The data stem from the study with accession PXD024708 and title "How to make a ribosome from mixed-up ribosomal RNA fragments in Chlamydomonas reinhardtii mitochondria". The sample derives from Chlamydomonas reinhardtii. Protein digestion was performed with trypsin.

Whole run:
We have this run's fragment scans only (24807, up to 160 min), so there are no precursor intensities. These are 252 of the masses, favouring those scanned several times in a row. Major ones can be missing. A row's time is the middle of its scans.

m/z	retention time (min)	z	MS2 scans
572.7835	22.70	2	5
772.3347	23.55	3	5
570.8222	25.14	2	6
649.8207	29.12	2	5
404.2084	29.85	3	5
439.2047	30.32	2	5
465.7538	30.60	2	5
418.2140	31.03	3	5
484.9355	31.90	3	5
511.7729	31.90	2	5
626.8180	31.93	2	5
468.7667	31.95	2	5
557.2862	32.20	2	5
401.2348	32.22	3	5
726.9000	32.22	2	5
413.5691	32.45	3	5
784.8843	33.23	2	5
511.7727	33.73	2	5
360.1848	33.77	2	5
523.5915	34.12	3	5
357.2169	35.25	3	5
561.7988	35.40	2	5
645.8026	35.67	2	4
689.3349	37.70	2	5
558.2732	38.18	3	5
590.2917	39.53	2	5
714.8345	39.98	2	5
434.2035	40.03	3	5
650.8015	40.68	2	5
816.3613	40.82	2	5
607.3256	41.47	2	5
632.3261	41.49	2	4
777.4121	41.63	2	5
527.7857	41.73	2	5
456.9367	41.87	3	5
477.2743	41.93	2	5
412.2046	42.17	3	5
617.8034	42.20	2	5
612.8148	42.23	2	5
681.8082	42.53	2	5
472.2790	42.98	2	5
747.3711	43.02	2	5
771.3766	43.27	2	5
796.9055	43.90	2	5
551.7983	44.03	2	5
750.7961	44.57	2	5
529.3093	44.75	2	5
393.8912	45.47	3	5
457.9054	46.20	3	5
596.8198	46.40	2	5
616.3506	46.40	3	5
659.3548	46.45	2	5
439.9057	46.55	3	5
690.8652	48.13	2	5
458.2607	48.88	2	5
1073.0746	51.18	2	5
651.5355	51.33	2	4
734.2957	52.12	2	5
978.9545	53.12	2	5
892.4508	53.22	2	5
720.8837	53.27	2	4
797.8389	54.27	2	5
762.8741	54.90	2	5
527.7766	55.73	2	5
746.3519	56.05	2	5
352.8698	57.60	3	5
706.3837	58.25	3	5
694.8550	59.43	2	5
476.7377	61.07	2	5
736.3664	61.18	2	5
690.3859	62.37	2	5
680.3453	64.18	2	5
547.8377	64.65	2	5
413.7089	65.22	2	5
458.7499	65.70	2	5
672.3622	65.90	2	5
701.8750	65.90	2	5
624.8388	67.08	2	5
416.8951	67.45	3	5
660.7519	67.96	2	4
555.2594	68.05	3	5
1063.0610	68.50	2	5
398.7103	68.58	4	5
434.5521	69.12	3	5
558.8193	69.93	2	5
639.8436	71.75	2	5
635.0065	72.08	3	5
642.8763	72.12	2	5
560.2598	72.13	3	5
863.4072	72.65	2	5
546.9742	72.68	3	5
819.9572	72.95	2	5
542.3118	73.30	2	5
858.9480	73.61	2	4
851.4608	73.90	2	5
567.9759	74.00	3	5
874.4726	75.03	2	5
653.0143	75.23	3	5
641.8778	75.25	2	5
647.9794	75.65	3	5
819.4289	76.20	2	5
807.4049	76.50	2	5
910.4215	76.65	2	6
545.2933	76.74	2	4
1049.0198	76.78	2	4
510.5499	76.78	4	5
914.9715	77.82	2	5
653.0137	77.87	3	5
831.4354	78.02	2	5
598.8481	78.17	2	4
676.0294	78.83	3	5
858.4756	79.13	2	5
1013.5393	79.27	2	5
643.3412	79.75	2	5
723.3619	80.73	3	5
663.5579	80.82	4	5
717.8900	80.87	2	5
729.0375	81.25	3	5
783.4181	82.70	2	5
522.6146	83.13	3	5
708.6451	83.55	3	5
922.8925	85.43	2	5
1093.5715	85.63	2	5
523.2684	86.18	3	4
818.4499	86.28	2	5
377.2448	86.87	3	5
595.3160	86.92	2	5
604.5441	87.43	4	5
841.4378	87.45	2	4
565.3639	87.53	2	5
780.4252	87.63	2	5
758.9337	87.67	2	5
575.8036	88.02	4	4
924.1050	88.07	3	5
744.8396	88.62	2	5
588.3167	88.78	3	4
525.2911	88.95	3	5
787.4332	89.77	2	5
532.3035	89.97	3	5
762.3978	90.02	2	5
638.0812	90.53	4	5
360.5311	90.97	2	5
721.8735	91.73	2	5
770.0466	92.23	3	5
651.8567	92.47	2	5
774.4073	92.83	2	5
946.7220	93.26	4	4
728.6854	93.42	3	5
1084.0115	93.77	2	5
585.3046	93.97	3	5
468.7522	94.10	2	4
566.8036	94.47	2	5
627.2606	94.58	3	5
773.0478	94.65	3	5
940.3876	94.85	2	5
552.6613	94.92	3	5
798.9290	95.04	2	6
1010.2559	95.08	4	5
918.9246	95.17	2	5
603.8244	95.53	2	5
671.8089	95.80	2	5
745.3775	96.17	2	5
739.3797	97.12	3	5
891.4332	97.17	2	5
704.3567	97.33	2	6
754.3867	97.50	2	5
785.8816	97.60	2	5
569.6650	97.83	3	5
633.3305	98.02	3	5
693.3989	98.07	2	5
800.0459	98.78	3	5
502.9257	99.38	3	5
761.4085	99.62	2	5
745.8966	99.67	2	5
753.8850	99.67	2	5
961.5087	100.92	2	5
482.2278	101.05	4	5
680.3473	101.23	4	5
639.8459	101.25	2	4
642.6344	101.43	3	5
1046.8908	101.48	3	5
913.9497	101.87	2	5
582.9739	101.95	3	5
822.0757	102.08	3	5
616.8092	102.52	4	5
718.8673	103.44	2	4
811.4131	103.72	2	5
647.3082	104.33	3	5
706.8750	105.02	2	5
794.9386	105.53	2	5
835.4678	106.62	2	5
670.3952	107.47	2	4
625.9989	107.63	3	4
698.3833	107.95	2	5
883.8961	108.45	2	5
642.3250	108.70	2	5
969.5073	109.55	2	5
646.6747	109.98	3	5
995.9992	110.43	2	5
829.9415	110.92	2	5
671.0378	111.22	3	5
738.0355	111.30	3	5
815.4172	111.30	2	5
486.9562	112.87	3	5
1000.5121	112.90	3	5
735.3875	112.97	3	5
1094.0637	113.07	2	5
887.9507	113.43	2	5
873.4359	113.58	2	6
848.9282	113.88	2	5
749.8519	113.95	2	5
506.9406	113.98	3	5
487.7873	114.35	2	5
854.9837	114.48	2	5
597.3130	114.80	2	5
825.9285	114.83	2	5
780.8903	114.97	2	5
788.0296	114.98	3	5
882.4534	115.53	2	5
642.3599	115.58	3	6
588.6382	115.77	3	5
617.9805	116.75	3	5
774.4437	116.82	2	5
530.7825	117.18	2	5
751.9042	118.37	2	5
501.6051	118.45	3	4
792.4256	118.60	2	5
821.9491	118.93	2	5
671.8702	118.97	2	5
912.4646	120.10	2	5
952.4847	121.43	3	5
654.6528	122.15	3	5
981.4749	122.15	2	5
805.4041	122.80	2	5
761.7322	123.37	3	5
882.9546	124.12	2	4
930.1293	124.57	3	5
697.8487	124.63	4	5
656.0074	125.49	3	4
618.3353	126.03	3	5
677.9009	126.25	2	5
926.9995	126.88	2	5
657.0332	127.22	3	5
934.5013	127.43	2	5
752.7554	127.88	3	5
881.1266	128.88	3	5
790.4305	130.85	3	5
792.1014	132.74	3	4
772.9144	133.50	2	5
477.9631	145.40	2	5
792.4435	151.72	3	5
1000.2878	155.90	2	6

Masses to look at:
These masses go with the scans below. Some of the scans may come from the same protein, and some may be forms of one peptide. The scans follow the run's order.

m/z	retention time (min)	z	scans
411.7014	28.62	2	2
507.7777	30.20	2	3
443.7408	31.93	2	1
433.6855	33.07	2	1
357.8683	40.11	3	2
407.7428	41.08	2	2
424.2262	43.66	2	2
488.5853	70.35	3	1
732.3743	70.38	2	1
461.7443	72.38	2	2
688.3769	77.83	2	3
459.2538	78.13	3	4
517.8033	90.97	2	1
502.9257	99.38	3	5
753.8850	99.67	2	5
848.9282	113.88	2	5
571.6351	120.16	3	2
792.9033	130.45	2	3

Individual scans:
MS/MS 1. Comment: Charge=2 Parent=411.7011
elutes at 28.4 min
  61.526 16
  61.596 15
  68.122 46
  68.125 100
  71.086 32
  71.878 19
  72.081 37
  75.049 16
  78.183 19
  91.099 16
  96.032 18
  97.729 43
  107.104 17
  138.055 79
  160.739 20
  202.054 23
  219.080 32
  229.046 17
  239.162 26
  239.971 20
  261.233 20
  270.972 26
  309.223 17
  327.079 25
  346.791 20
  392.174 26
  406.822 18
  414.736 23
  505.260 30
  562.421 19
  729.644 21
Labelled peaks: nothing assigned
Top hit: unassigned

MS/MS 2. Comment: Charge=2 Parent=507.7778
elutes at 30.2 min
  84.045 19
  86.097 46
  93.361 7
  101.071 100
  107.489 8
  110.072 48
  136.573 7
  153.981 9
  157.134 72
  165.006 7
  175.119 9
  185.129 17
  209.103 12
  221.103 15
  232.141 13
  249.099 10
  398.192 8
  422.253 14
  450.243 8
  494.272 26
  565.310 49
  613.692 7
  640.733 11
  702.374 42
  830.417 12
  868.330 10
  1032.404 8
Labelled peaks: y1 = 175.119; y2 = 232.141; y4 = 494.272; y5 = 565.310; y6 = 702.374; b2 = 185.129; b4 = 450.243; a2 = 157.134; a4 = 422.253; int(HA) = 209.103; Q-NH3 immonium = 84.045; L/I immonium = 86.097; Q immonium = 101.071; H immonium = 110.072
Top hit: ALQHAYVGR (99%)

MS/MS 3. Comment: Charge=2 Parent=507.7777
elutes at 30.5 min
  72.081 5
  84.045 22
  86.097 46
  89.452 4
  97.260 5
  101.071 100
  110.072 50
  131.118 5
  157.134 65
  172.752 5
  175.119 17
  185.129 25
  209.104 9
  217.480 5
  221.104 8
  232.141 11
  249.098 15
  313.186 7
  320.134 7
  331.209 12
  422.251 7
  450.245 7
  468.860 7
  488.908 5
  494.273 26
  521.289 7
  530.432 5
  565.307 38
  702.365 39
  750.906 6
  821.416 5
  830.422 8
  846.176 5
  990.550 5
Same precursor as scan 2 and at about the same time. The peaks in common include that scan's b2, b4, y1, y2, y4, y5 and y6.
Labelled peaks: y1 = 175.119; y2 = 232.141; y3 = 331.209; y4 = 494.273; y5 = 565.307; y6 = 702.365; y7 = 830.422; b2 = 185.129; b3 = 313.186; b4 = 450.245; b5 = 521.289; a2 = 157.134; a4 = 422.251; int(HA) = 209.104; V immonium = 72.081; Q-NH3 immonium = 84.045; L/I immonium = 86.097; Q immonium = 101.071; H immonium = 110.072
Top hit: ALQHAYVGR (99%)

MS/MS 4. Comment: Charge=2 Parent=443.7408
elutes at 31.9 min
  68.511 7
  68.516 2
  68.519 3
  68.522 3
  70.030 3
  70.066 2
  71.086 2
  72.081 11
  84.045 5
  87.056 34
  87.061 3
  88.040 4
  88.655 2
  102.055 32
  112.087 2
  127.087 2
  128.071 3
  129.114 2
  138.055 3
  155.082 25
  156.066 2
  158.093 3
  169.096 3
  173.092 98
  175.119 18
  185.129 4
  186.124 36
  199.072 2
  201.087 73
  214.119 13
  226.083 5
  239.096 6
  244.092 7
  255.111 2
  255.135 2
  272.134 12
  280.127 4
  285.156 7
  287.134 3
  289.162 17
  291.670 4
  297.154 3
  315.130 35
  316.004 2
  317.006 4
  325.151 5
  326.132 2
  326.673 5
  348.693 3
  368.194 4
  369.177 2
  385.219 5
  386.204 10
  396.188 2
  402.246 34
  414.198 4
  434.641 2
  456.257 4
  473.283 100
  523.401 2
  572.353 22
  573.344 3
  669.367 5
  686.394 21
Labelled peaks: y1 = 175.119; y2 = 289.162; y3 = 402.246; y4 = 473.283; y5 = 572.353; y6 = 686.394; b2 = 201.087; b3 = 315.130; b4 = 414.198; y1-NH3 = 158.093; y2-NH3 = 272.134; y3-NH3 = 385.219; y4-NH3 = 456.257; y6-NH3 = 669.367; b4-H2O = 396.188; a2 = 173.092; a3 = 287.134; a4 = 386.204; int(AL) = 185.129; int(NV-CO) = 186.124; int(NV) = 214.119; int(EN-H2O) = 226.083; int(EN) = 244.092; int(NVA) = 285.156; V immonium = 72.081; E-H2O immonium = 84.045; N immonium = 87.056; E immonium = 102.055; R-NH3 immonium = 112.087; R immonium = 129.114
Top hit: AENVALNR (99%)

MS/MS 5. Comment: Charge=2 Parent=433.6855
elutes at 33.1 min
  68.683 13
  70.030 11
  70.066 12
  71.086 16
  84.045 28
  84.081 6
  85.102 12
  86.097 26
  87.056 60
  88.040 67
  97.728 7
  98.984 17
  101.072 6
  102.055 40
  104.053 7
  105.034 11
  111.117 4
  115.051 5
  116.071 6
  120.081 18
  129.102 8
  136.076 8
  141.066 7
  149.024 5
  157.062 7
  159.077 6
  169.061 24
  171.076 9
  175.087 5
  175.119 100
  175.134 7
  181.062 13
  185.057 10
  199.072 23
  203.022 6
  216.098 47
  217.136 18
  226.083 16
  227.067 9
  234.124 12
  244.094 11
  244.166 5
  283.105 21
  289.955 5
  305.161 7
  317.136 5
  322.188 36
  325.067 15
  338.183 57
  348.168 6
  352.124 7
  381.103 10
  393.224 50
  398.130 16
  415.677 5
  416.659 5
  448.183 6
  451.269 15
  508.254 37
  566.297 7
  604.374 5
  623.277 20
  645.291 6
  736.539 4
Labelled peaks: y1 = 175.119; y2 = 322.188; y3 = 393.224; y4 = 508.254; y5 = 623.277; b2 = 244.094; y2-NH3 = 305.161; b2-H2O = 226.083; b2-NH3 = 227.067; a1 = 87.056; a2 = 216.098; E-H2O immonium = 84.045; D immonium = 88.040; E immonium = 102.055; F immonium = 120.081
Top hit: NEDDAFR (95%)

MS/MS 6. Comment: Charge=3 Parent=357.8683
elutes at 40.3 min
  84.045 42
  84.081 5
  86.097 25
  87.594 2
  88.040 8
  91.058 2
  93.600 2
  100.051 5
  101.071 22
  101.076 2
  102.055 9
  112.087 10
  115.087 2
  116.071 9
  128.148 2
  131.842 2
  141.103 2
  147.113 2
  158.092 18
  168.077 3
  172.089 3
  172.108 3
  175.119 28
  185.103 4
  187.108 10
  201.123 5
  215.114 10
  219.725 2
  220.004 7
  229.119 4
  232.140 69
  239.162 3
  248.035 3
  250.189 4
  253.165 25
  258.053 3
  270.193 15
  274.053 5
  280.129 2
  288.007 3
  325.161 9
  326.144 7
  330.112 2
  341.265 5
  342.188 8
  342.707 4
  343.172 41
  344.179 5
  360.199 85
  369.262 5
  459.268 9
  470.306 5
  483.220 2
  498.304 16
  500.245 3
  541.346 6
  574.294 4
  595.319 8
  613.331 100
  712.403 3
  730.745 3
Labelled peaks: y1 = 175.119; y2 = 232.140; y3 = 360.199; y4 = 459.268; y5 = 574.294; b2 = 270.193; b3 = 369.262; b4 = 498.304; b5 = 613.331; b6 = 712.403; y1-NH3 = 158.092; y2-NH3 = 215.114; y3-H2O = 342.188; y3-NH3 = 343.172; y3-NH3^2+ = 172.089; b2-NH3 = 253.165; b5-H2O = 595.319; a3 = 341.265; a4 = 470.306; int(VE-CO) = 201.123; int(VE) = 229.119; int(RVED) = 500.245; E-H2O immonium = 84.045; L/I immonium = 86.097; D immonium = 88.040; Q immonium = 101.071; E immonium = 102.055; R-NH3 immonium = 112.087
Top hit: LRVEDVQGR (99%)

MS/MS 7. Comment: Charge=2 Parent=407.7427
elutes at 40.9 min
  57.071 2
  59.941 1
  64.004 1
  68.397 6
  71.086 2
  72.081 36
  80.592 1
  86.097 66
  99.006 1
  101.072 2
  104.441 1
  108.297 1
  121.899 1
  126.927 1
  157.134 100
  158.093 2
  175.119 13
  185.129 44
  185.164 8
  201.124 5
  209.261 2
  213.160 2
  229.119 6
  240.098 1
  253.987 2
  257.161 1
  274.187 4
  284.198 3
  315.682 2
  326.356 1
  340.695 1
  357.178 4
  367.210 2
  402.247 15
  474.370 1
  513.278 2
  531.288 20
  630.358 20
Labelled peaks: y1 = 175.119; y2 = 274.187; y3 = 402.247; y4 = 531.288; y5 = 630.358; y5^2+ = 315.682; b2 = 185.129; b3 = 284.198; y1-NH3 = 158.093; y2-NH3 = 257.161; y4-H2O = 513.278; a2 = 157.134; int(LV-CO) = 185.164; int(VE-CO) = 201.124; int(LV) = 213.160; int(VE) = 229.119; int(VEQ) = 357.178; V immonium = 72.081; L/I immonium = 86.097; Q immonium = 101.072
Top hit: ALVEQVR (80%) / anything else (20%)

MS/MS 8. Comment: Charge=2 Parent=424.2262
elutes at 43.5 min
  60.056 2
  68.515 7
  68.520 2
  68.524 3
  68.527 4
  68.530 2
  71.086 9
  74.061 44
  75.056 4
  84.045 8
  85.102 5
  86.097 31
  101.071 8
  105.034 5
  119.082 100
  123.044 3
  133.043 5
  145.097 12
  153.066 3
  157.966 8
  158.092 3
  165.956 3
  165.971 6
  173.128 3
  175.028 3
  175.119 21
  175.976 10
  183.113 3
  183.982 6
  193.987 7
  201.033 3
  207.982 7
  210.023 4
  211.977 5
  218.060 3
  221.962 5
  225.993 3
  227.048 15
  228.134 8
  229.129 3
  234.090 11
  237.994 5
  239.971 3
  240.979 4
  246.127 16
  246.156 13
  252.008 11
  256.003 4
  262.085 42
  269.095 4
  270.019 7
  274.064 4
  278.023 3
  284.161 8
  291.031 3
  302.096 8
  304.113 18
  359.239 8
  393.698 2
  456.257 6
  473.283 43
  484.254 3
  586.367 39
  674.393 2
Labelled peaks: y1 = 175.119; y2 = 246.156; y3 = 359.239; y4 = 473.283; y5 = 586.367; b2 = 262.085; y1-NH3 = 158.092; y2-NH3 = 229.129; y4-NH3 = 456.257; a1 = 74.061; a2 = 234.090; int(IN) = 228.134; L/I immonium = 86.097; C(cam) immonium = 133.043
Top hit: TC(cam)INIAR (98%)

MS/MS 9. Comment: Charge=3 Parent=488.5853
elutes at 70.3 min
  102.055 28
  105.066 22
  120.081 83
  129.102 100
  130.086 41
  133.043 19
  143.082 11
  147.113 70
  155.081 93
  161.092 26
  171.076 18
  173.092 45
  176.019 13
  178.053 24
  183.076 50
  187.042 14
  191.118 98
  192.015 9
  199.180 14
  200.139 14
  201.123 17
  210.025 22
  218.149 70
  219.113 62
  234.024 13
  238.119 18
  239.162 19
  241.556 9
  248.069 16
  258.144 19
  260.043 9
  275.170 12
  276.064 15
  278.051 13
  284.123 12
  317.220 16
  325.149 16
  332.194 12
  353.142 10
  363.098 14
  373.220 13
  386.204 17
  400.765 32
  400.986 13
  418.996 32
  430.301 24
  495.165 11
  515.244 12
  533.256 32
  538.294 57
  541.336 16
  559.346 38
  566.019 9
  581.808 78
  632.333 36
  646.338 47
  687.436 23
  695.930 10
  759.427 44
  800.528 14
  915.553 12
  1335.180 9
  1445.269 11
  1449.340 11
Labelled peaks: y1 = 147.113; y2 = 218.149; y3 = 317.220; y4 = 430.301; y5 = 559.346; y6 = 687.436; y7 = 800.528; y7^2+ = 400.765; y8 = 915.553; y9^2+ = 538.294; y10^2+ = 581.808; y11^2+ = 632.333; y1-H2O = 129.102; y1-NH3 = 130.086; y2-H2O = 200.139; y2-NH3 = 201.123; y5-H2O = 541.336; b2-H2O = 183.076; b3-H2O = 284.123; a1 = 102.055; a2 = 173.092; int(SC(cam)D) = 363.098; C(cam) immonium = 133.043
Top hit: EATSC(cam)DLKELVAK (99%)

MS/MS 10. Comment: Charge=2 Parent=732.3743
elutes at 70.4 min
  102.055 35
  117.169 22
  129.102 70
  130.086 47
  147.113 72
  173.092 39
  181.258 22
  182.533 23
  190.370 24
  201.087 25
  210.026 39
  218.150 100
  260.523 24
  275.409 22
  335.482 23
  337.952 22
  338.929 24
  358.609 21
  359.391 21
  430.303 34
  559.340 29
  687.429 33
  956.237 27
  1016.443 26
The same neutral mass as scan 9, at another charge and at about the same time. The peaks in common include that scan's y1, y2, y4 and y5.
Labelled peaks: y1 = 147.113; y2 = 218.150; y4 = 430.303; y5 = 559.340; b2 = 201.087; y1-H2O = 129.102; y1-NH3 = 130.086; b9-H2O = 1016.443; a1 = 102.055; a2 = 173.092
Top hit: EATSC(cam)DLKELVAK (99%)

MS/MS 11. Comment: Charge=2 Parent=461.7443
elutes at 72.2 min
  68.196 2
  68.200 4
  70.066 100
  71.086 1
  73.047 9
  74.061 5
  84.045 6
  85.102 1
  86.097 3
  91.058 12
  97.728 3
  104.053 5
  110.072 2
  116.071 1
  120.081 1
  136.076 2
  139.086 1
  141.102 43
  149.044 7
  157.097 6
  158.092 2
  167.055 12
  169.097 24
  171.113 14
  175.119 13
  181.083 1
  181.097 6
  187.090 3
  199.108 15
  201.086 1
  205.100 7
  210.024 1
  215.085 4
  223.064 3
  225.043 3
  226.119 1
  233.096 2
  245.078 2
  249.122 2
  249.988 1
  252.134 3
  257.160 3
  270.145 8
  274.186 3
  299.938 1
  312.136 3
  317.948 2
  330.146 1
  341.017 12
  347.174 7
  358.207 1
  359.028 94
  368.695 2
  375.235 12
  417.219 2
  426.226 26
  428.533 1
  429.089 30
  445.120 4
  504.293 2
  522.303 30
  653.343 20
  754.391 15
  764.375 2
Labelled peaks: y1 = 175.119; y2 = 274.186; y3 = 375.235; y4 = 522.303; y5 = 653.343; y6 = 754.391; y7^2+ = 426.226; b2 = 169.097; b3 = 270.145; y1-NH3 = 158.092; y2-NH3 = 257.160; y3-NH3 = 358.207; y4-H2O = 504.293; y6-H2O^2+ = 368.695; y7-H2O^2+ = 417.219; b3-H2O = 252.134; a2 = 141.102; int(PT-CO) = 171.113; int(PT-H2O) = 181.097; int(PT) = 199.108; int(TM-CO) = 205.100; int(TM-H2O) = 215.085; int(TM) = 233.096; int(FT) = 249.122; int(PTM-H2O) = 312.136; int(PTM) = 330.146; P immonium = 70.066; T immonium = 74.061; M immonium = 104.053; F immonium = 120.081
Top hit: APTMFTVR (99%)

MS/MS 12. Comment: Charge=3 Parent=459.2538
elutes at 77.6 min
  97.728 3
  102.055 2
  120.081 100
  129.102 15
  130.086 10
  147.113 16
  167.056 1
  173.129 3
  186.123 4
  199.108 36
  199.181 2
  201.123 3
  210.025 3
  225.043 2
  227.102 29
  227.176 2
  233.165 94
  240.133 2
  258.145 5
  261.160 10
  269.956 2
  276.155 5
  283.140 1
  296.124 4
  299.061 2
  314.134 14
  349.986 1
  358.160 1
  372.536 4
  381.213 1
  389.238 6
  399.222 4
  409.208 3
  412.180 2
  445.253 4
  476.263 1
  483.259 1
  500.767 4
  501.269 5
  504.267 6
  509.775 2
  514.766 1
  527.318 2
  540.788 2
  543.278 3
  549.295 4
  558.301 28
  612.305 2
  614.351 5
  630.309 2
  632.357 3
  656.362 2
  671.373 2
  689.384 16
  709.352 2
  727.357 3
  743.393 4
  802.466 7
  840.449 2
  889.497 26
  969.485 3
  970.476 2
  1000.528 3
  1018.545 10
Labelled peaks: y1 = 147.113; y2 = 276.155; y3 = 389.238; y4 = 504.267; y5 = 632.357; y6 = 689.384; y7 = 802.466; y8 = 889.497; y8^2+ = 445.253; y9 = 1018.545; y9^2+ = 509.775; y10^2+ = 558.301; y10^3+ = 372.536; b2 = 261.160; y1-H2O = 129.102; y1-NH3 = 130.086; y2-H2O = 258.145; y5-H2O = 614.351; y6-H2O = 671.373; y9-H2O = 1000.528; y9-H2O^2+ = 500.767; y10-H2O^2+ = 549.295; a2 = 233.165; int(SI-CO) = 173.129; int(GK) = 186.123; int(PE-CO) = 199.108; int(SI) = 201.123; int(PE) = 227.102; int(PES-H2O) = 296.124; int(PES) = 314.134; int(DIE) = 358.160; E immonium = 102.055; F immonium = 120.081
Top hit: FIPESIGKDIEK (99%)

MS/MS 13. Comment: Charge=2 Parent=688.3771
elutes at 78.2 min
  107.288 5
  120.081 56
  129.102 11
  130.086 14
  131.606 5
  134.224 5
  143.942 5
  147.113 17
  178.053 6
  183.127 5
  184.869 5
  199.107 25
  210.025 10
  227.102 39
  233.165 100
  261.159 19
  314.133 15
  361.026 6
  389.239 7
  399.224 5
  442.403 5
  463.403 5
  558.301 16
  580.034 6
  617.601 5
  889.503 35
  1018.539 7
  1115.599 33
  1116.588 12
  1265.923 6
Same neutral mass as scan 12, in a different charge state. Recurring here: that scan's b2, y1, y3, y8, y9 and y10^2+.
Labelled peaks: y1 = 147.113; y3 = 389.239; y8 = 889.503; y9 = 1018.539; y10 = 1115.599; y10^2+ = 558.301; b2 = 261.159; y1-H2O = 129.102; y1-NH3 = 130.086; a2 = 233.165; int(PE-CO) = 199.107; int(PE) = 227.102; int(PES) = 314.133; F immonium = 120.081
Top hit: FIPESIGKDIEK (90%)

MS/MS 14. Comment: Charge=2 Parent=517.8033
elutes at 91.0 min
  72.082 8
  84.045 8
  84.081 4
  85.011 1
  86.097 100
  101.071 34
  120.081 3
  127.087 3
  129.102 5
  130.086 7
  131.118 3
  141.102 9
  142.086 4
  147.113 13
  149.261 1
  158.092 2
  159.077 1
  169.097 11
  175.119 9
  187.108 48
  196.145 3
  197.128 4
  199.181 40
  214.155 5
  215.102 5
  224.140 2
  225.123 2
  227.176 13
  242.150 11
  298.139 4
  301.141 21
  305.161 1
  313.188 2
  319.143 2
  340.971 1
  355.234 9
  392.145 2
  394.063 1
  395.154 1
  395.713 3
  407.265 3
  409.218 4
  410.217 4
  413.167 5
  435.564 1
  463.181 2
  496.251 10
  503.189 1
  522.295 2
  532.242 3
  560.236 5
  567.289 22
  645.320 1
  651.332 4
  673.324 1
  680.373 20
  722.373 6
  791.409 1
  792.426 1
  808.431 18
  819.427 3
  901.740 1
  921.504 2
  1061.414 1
Labelled peaks: y1 = 175.119; y3 = 409.218; y4 = 496.251; y5 = 567.289; y6 = 680.373; y7 = 808.431; b2 = 227.176; b3 = 355.234; y1-NH3 = 158.092; y2-NH3 = 305.161; y7-NH3 = 791.409; y7-H2O^2+ = 395.713; a2 = 199.181; int(AS) = 159.077; int(LQ-CO) = 214.155; int(LQ) = 242.150; int(QLA) = 313.188; Q-NH3 immonium = 84.045; L/I immonium = 86.097; Q immonium = 101.071; F immonium = 120.081
Top hit: ILQLASSFR (99%)
Probably mixed in: DVPAEDFIK, 2+, precursor 517.26. Ions: y1 = 147.113; b2 = 215.102; y3 = 407.265; y4 = 522.295; y5 = 651.332; y6 = 722.373; y7 = 819.427

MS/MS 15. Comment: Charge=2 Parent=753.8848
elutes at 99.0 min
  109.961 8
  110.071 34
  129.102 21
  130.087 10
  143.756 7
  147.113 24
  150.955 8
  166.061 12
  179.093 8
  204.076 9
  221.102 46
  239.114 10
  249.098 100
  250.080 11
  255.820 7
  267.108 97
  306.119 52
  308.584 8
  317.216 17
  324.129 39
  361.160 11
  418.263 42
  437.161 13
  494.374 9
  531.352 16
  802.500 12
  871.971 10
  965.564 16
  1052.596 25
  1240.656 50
Labelled peaks: y1 = 147.113; y3 = 317.216; y4 = 418.263; y5 = 531.352; y8 = 802.500; y9 = 965.564; y10 = 1052.596; y12 = 1240.656; b2 = 267.108; b3 = 324.129; y1-H2O = 129.102; y1-NH3 = 130.087; b2-H2O = 249.098; b3-H2O = 306.119; b4-H2O = 437.161; a2 = 239.114; H immonium = 110.071
Top hit: EHGMSYTGLITGLK (99%)

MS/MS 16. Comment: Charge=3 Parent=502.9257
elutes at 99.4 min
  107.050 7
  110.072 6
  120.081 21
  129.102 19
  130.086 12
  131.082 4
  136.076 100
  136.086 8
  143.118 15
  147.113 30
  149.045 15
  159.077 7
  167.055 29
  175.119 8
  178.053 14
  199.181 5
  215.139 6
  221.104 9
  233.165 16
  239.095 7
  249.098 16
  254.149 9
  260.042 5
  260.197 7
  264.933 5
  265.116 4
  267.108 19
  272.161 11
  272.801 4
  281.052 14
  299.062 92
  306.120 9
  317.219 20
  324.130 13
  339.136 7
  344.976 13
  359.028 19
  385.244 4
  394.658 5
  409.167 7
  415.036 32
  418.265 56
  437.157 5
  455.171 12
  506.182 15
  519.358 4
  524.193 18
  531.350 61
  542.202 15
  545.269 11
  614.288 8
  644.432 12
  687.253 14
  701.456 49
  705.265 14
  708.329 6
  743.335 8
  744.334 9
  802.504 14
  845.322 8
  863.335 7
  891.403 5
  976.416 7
Same neutral mass as scan 15, in a different charge state and at about the same time. Recurring here: that scan's b2, b3, y1, y3, y4, y5 and y8.
Labelled peaks: y1 = 147.113; y2 = 260.197; y3 = 317.219; y4 = 418.265; y5 = 531.350; y6 = 644.432; y7 = 701.456; y8 = 802.504; b2 = 267.108; b3 = 324.130; b4 = 455.171; b5 = 542.202; b6 = 705.265; b8 = 863.335; b9 = 976.416; y1-H2O = 129.102; y1-NH3 = 130.086; b2-H2O = 249.098; b3-H2O = 306.120; b4-H2O = 437.157; b5-H2O = 524.193; b6-H2O = 687.253; b7-H2O^2+ = 394.658; b8-H2O = 845.322; int(TG-CO) = 131.082; int(TG) = 159.077; int(IT) = 215.139; int(TGL-H2O) = 254.149; int(YT) = 265.116; int(TGL) = 272.161; int(TGLI) = 385.244; H immonium = 110.072; Y immonium = 136.076
Top hit: EHGMSYTGLITGLK (99%)

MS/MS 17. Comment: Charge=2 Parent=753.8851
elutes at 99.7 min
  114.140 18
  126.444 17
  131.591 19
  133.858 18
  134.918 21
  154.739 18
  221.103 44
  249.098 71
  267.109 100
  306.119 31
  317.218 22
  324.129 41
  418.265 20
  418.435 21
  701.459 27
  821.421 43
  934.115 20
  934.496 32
Same neutral mass as scan 16, at another charge and at about the same time. The peaks in common include scan 16's b2, b3, y3, y4 and y7.
Labelled peaks: y3 = 317.218; y4 = 418.265; y7 = 701.459; b2 = 267.109; b3 = 324.129; b2-H2O = 249.098; b3-H2O = 306.119
Top hit: EHGMSYTGLITGLK (90%)

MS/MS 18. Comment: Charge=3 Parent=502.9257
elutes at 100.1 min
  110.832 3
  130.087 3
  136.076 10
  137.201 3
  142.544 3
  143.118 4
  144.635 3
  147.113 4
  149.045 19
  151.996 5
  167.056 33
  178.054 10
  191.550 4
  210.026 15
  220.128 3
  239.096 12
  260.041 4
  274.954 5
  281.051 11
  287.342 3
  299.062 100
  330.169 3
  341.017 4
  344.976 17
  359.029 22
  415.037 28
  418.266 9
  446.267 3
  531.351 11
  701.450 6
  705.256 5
Same precursor as scan 16. The peaks in common include scan 16's b6, y1, y4, y5 and y7.
Labelled peaks: y1 = 147.113; y4 = 418.266; y5 = 531.351; y7 = 701.450; b6 = 705.256; y1-NH3 = 130.087; Y immonium = 136.076
Top hit: EHGMSYTGLITGLK (90%)

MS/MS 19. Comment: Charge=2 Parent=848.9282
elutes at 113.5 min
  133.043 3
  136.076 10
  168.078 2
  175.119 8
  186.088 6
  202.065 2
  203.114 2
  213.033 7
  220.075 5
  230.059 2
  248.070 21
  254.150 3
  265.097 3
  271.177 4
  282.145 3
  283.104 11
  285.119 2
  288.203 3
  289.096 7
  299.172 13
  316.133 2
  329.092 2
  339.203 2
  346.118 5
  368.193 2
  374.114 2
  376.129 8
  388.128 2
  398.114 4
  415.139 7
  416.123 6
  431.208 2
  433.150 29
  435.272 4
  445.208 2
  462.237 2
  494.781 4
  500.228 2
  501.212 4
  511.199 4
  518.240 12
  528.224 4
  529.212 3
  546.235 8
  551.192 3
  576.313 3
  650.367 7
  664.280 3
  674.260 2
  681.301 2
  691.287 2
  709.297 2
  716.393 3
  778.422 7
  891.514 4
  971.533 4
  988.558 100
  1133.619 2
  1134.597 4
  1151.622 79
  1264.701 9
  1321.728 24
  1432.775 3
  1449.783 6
Labelled peaks: y1 = 175.119; y2 = 288.203; y3 = 435.272; y5 = 650.367; y6 = 778.422; y8 = 988.558; y8^2+ = 494.781; y9 = 1151.622; y9^2+ = 576.313; y10 = 1264.701; y11 = 1321.728; y12 = 1449.783; b2 = 248.070; b3 = 376.129; b4 = 433.150; b5 = 546.235; b6 = 709.297; y2-NH3 = 271.177; y8-NH3 = 971.533; y9-H2O = 1133.619; y9-NH3 = 1134.597; y12-H2O^2+ = 716.393; b2-H2O = 230.059; b4-H2O = 415.139; b4-NH3 = 416.123; b5-H2O = 528.224; b5-NH3 = 529.212; b6-H2O = 691.287; a2 = 220.075; a5 = 518.240; a6 = 681.301; int(QG) = 186.088; int(C(cam)Q) = 289.096; int(QGI) = 299.172; int(PLQ) = 339.203; int(C(cam)QG) = 346.118; int(QGIY) = 462.237; C(cam) immonium = 133.043; Y immonium = 136.076
Top hit: SC(cam)QGIYPLQNTFIR (99%)

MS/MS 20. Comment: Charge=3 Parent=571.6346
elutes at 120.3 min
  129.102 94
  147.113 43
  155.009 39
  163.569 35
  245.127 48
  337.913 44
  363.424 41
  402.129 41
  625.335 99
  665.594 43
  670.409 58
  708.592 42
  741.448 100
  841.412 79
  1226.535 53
Labelled peaks: y1 = 147.113; y5 = 625.335; y7 = 841.412; b6 = 670.409; b7 = 741.448; y1-H2O = 129.102; int(PF) = 245.127
Top hit: KVLSELAMSEPFSFK (90%)

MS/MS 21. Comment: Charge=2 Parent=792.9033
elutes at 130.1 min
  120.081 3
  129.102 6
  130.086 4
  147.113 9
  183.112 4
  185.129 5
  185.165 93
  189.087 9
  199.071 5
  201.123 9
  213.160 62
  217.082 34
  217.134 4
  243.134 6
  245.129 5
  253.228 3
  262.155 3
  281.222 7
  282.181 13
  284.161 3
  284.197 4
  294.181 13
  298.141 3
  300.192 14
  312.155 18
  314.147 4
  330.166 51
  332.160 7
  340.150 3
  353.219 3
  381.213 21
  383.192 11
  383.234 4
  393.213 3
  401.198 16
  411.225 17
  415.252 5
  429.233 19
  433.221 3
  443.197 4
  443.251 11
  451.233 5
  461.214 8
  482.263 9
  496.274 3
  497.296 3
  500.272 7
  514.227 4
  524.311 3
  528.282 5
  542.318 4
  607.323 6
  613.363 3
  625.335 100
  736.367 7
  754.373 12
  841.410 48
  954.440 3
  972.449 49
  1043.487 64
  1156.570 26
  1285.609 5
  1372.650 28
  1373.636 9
Against scan 20, this peptide measures about 128.09 Da lighter. Shared peaks include that scan's y1, y5 and y7. Moved by the same mass: scan 20's b6 to 542.318 (b5 here).
Labelled peaks: y1 = 147.113; y2 = 294.181; y3 = 381.213; y4 = 528.282; y5 = 625.335; y6 = 754.373; y7 = 841.410; y8 = 972.449; y9 = 1043.487; y10 = 1156.570; y11 = 1285.609; y12 = 1372.650; b2 = 213.160; b3 = 300.192; b4 = 429.233; b5 = 542.318; y1-H2O = 129.102; y1-NH3 = 130.086; y5-H2O = 607.323; y6-H2O = 736.367; y8-H2O = 954.440; b3-H2O = 282.181; b4-H2O = 411.225; b5-H2O = 524.311; a2 = 185.165; int(LS-H2O) = 183.112; int(LA) = 185.129; int(SE-CO) = 189.087; int(SE-H2O) = 199.071; int(LS) = 201.123; int(SE) = 217.082; int(PF-CO) = 217.134; int(EL) = 243.134; int(PF) = 245.129; int(LSE-H2O) = 312.155; int(PFS-H2O) = 314.147; int(LSE) = 330.166; int(PFS) = 332.160; int(LSEL) = 443.251; F immonium = 120.081
Top hit: VLSELAMSEPFSFK (99%)

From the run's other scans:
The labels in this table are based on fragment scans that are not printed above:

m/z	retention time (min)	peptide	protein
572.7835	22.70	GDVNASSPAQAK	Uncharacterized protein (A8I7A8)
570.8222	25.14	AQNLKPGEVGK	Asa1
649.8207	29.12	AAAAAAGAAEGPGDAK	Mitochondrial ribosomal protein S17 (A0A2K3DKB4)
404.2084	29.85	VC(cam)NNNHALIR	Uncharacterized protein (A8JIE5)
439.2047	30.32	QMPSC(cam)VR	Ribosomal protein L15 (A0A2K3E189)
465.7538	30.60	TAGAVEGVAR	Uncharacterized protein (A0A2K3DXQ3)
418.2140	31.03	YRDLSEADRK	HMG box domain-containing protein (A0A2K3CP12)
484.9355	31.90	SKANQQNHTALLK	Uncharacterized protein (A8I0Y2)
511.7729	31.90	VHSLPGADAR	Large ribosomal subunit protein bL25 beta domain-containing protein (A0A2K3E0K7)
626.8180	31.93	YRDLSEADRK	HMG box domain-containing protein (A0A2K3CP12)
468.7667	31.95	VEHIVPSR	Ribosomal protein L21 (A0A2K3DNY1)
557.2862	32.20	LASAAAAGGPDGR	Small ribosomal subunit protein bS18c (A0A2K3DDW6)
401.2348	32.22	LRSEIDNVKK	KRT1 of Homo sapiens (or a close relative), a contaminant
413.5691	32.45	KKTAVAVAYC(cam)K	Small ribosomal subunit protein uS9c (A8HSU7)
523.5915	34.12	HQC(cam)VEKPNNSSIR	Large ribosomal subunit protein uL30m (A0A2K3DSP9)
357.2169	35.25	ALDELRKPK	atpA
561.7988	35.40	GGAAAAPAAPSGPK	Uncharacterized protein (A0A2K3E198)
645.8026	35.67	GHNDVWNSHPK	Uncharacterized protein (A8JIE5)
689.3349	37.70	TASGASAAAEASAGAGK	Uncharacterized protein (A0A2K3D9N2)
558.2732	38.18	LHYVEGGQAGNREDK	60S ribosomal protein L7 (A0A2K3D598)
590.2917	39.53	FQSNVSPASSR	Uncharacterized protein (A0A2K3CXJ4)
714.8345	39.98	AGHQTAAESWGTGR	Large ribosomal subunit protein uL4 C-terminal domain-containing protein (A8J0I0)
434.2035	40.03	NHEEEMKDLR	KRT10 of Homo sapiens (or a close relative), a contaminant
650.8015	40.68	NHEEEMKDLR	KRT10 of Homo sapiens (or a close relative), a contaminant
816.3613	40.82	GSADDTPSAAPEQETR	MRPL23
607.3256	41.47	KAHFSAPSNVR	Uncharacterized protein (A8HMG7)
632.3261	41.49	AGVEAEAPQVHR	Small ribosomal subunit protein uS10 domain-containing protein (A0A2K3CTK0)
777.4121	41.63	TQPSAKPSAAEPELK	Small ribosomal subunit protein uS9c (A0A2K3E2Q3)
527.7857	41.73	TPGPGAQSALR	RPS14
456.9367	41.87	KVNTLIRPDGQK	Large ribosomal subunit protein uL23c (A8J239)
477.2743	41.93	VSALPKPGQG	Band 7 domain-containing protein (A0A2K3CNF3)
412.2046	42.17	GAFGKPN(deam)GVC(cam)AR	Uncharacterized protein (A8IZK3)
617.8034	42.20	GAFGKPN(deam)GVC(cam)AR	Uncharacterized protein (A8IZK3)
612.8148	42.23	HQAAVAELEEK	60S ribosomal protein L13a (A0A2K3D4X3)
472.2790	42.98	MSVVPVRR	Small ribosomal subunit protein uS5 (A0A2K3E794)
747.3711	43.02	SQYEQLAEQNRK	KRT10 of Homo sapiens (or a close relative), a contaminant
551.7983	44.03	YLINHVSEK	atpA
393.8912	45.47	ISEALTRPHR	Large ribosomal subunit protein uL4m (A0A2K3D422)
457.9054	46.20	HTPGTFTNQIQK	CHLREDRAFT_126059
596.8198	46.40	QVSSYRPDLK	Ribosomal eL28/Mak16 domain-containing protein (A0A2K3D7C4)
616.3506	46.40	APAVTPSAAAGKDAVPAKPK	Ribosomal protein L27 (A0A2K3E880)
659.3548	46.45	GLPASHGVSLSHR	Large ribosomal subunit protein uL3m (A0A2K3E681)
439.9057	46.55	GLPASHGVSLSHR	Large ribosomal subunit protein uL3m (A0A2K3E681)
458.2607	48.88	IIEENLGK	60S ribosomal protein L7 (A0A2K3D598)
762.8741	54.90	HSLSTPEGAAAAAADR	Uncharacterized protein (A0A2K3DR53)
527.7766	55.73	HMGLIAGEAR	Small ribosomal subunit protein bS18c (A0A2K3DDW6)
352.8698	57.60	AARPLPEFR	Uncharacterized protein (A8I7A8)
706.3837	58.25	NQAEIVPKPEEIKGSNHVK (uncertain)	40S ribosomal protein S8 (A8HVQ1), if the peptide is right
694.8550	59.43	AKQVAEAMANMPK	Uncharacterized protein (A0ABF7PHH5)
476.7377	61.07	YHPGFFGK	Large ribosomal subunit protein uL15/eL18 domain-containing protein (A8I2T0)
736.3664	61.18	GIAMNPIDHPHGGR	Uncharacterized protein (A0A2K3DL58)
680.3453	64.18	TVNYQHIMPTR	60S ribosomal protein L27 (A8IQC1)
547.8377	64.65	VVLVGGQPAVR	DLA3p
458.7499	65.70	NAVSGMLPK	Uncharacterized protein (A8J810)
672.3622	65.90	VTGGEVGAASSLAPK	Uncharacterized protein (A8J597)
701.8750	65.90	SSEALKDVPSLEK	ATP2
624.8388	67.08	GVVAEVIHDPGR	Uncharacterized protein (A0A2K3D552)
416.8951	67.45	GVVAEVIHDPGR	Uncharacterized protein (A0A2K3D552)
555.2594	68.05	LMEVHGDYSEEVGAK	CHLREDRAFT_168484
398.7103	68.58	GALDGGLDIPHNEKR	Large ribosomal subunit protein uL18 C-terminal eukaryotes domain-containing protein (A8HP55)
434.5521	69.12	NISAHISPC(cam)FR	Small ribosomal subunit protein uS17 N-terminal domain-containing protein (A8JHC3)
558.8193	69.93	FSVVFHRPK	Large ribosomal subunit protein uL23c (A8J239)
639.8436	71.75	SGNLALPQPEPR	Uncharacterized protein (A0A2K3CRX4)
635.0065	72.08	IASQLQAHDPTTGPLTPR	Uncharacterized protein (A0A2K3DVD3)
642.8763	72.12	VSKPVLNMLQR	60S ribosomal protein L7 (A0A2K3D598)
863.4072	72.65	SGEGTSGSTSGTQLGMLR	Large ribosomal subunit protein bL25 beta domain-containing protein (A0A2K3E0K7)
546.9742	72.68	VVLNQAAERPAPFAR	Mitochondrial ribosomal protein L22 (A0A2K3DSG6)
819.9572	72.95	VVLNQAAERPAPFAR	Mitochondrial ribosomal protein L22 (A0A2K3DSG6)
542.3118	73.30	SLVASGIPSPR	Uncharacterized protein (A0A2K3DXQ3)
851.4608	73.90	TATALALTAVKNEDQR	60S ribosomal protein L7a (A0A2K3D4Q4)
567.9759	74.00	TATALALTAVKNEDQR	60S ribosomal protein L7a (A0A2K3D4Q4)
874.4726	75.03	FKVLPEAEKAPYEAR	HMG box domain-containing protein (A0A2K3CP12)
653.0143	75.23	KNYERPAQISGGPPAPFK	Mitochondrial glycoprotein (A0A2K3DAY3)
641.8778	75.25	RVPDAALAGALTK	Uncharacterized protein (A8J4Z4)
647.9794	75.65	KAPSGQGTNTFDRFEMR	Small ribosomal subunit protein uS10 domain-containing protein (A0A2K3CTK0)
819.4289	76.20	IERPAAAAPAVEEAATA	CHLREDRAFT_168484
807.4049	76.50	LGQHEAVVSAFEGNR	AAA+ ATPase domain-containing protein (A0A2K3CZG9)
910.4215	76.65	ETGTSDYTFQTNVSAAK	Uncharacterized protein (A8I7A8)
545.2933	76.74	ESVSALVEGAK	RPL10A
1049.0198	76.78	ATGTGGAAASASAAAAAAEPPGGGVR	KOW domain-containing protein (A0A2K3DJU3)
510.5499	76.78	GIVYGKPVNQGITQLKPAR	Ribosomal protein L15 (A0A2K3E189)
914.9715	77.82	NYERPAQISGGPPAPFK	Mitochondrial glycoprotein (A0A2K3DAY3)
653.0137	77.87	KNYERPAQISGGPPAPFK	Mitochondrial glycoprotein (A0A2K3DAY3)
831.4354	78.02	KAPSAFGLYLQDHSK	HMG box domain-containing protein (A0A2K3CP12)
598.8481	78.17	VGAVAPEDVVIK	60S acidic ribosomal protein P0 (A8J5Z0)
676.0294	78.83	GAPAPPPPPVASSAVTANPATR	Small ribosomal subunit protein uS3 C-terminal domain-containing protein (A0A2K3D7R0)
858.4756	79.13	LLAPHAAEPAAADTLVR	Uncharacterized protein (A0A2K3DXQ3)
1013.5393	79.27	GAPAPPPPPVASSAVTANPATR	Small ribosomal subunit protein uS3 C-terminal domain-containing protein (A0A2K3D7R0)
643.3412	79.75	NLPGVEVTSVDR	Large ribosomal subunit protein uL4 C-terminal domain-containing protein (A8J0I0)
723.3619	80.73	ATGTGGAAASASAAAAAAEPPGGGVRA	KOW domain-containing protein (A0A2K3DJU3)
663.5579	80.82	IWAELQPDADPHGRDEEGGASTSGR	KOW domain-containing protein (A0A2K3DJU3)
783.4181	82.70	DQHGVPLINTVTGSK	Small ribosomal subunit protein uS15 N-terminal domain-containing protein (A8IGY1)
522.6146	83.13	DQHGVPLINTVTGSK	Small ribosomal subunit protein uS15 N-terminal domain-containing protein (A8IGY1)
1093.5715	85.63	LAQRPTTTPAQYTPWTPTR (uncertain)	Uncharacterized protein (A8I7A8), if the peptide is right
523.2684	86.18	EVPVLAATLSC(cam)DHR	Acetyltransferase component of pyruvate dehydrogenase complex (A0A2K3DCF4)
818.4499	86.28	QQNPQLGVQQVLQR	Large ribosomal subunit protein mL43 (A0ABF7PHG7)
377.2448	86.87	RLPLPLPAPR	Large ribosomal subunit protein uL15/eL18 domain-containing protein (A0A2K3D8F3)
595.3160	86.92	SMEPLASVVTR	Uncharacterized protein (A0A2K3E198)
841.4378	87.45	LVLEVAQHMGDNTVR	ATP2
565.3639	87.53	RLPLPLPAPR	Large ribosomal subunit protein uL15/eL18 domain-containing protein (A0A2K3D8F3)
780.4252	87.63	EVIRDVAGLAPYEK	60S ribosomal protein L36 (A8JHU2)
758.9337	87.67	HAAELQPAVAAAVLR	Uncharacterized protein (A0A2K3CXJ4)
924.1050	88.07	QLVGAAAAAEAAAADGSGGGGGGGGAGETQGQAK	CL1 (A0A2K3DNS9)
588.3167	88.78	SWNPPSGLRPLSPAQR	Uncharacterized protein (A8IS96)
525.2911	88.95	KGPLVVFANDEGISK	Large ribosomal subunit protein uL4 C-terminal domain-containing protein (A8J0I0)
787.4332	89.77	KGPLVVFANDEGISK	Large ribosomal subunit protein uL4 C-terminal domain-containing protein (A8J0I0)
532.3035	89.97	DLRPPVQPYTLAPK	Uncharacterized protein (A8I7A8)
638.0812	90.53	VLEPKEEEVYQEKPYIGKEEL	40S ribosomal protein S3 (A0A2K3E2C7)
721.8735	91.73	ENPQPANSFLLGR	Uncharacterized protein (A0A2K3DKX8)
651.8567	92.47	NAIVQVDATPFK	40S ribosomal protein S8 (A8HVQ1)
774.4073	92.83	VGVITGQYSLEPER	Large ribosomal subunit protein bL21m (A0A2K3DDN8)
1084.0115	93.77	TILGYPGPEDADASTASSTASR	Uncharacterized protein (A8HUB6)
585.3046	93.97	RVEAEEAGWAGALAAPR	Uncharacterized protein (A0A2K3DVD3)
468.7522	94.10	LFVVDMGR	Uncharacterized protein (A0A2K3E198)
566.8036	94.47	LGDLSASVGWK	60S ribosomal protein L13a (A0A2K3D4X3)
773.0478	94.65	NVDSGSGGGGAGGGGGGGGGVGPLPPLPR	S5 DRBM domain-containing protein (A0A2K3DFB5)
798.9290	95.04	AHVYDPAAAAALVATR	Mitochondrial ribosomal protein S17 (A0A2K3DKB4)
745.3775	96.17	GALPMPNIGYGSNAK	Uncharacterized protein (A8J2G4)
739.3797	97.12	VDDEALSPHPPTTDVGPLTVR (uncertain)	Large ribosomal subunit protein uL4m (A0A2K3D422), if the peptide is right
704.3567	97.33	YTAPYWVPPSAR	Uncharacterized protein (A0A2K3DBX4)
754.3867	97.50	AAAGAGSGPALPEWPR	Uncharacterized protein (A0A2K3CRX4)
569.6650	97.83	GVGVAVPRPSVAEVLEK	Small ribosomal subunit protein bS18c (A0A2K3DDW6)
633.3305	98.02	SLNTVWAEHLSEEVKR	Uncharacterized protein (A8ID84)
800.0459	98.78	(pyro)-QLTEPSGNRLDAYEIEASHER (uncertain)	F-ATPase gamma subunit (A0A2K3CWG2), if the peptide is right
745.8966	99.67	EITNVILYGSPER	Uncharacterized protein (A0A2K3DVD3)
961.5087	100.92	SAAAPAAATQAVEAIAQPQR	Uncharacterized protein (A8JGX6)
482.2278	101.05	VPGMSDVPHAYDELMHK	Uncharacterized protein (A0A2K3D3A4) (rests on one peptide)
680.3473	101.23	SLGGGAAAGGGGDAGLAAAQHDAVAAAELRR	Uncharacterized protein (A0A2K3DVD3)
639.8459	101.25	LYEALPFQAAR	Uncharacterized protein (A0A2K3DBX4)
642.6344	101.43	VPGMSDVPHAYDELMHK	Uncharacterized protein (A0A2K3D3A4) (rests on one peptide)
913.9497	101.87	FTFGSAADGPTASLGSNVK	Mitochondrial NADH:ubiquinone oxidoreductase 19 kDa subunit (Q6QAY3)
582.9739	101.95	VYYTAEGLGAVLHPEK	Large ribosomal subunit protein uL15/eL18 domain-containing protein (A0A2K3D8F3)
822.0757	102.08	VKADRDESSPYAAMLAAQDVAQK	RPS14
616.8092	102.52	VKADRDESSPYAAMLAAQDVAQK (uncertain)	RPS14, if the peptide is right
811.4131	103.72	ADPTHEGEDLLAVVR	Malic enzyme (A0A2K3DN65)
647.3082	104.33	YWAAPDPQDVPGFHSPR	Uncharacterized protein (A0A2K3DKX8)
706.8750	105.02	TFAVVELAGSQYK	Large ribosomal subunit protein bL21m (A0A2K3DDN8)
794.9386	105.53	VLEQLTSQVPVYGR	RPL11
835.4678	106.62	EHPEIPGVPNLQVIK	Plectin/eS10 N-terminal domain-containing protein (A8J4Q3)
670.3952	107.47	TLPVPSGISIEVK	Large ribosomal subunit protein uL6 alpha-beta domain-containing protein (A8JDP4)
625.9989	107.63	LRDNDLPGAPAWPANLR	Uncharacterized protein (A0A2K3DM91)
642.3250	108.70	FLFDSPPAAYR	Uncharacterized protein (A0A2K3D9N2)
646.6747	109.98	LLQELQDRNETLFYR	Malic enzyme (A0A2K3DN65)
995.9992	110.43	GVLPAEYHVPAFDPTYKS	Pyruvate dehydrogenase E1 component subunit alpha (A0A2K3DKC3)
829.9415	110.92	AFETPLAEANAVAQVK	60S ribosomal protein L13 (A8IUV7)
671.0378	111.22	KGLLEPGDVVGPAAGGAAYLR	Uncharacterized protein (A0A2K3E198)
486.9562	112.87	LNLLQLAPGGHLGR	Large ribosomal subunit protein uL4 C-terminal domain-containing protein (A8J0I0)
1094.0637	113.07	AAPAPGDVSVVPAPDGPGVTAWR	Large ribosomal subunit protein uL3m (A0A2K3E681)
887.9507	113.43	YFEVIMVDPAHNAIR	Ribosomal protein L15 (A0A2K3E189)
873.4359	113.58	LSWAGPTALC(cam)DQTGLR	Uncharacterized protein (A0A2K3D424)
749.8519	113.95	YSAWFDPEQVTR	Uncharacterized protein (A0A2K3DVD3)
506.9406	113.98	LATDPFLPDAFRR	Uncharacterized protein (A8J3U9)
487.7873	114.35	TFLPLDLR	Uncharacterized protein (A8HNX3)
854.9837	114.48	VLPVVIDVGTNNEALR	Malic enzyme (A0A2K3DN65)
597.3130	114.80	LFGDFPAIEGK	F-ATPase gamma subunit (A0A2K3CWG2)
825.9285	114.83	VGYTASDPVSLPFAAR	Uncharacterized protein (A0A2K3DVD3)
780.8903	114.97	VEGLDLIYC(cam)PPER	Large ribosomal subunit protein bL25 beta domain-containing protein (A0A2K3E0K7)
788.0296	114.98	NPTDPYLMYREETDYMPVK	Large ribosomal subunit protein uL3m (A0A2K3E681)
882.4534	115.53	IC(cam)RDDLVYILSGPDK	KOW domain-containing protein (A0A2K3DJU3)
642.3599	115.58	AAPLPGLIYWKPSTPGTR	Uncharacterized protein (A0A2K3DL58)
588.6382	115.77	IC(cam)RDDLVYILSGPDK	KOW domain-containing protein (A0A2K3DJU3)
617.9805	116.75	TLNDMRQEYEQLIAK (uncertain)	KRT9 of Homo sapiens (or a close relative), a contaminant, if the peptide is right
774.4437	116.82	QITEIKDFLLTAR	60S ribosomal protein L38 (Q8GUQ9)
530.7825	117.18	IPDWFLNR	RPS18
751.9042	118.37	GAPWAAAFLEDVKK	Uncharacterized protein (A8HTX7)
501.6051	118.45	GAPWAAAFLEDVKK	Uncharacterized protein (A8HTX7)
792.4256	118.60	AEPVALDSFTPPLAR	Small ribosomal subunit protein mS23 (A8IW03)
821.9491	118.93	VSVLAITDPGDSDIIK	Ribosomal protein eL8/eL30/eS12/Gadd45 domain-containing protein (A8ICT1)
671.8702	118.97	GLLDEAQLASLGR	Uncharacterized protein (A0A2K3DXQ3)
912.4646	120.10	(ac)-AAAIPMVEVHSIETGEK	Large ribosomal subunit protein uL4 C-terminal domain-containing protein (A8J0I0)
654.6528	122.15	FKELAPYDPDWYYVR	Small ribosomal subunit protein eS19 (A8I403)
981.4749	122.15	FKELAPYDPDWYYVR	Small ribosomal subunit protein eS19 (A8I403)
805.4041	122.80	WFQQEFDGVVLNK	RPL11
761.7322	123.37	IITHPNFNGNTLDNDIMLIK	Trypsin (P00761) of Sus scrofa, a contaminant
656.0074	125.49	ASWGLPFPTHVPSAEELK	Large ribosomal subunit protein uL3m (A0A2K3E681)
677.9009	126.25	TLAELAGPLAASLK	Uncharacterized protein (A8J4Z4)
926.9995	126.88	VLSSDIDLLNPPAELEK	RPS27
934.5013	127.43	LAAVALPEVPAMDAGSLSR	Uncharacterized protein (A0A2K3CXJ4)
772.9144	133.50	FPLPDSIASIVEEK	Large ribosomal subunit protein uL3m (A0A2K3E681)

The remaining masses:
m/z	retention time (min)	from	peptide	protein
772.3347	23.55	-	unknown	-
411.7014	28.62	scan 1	unknown	-
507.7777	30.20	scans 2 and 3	ALQHAYVGR	50S ribosomal protein L20 (A8HNL1)
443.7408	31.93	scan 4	AENVALNR	50S ribosomal protein L20 (A8HNL1)
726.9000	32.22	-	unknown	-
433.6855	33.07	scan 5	NEDDAFR	CHLREDRAFT_168484
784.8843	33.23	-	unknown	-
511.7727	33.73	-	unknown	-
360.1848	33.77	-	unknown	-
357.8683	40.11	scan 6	LRVEDVQGR	CHLREDRAFT_168484
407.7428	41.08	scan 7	ALVEQVR (uncertain)	50S ribosomal protein L20 (A8HNL1), if the peptide is right
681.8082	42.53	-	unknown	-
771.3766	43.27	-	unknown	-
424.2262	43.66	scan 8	TC(cam)INIAR	50S ribosomal protein L20 (A8HNL1)
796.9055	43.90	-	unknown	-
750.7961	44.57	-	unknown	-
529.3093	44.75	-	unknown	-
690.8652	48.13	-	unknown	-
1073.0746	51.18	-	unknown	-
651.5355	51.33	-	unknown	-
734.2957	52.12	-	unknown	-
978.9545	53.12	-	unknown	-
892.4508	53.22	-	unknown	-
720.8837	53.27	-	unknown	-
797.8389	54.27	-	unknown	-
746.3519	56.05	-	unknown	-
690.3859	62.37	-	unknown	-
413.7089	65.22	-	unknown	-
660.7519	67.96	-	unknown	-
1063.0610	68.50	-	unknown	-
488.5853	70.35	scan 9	EATSC(cam)DLKELVAK	CHLREDRAFT_168484
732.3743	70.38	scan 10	EATSC(cam)DLKELVAK	CHLREDRAFT_168484
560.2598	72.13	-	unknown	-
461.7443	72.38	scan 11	APTMFTVR	CHLREDRAFT_168484
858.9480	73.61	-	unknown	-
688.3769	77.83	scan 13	FIPESIGKDIEK	CHLREDRAFT_168484
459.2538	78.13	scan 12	FIPESIGKDIEK	CHLREDRAFT_168484
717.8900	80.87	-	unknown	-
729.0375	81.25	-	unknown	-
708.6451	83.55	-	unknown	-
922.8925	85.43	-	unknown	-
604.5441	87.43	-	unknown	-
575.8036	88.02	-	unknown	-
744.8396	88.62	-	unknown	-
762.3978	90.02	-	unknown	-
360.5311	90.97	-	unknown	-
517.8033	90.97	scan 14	ILQLASSFR	50S ribosomal protein L20 (A8HNL1)
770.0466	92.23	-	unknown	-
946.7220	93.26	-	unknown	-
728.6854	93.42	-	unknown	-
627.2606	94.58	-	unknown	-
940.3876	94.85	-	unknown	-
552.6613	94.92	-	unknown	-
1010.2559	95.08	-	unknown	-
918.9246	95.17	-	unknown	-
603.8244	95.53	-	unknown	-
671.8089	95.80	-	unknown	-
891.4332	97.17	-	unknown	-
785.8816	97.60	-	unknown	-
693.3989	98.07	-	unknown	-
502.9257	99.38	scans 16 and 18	EHGMSYTGLITGLK	50S ribosomal protein L20 (A8HNL1)
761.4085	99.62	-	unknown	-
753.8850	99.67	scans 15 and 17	EHGMSYTGLITGLK	50S ribosomal protein L20 (A8HNL1)
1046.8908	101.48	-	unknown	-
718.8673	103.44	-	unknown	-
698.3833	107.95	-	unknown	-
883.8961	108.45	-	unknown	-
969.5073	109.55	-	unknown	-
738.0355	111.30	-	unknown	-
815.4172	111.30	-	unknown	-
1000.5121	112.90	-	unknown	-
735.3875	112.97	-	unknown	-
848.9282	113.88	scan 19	SC(cam)QGIYPLQNTFIR	CHLREDRAFT_168484
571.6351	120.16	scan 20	KVLSELAMSEPFSFK	50S ribosomal protein L20 (A8HNL1)
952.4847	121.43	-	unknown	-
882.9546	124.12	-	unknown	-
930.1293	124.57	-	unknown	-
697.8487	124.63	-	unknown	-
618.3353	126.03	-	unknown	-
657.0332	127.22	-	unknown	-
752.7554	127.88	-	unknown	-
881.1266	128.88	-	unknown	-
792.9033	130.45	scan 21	VLSELAMSEPFSFK	50S ribosomal protein L20 (A8HNL1)
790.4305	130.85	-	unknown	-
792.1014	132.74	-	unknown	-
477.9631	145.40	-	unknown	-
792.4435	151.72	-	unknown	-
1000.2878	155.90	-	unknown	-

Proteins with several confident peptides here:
- Scans 2, 3, 4, 8, 14, 15, 16, 17, 18, 20 and 21: 7 peptides of 50S ribosomal protein L20 (CHLRE_01g052350v5, A8HNL1). These scans cover residues 8-16, 21-27, 33-41 and 62-98 of its 115 residues. Scan 7 may belong here too.
- Scans 5, 6, 9, 10, 11, 12, 13 and 19: 6 peptides of Small ribosomal subunit protein eS1 (CHLREDRAFT_168484, A8HS48). These scans cover residues 34-41, 76-82, 86-94 and 175-213 of its 259 residues.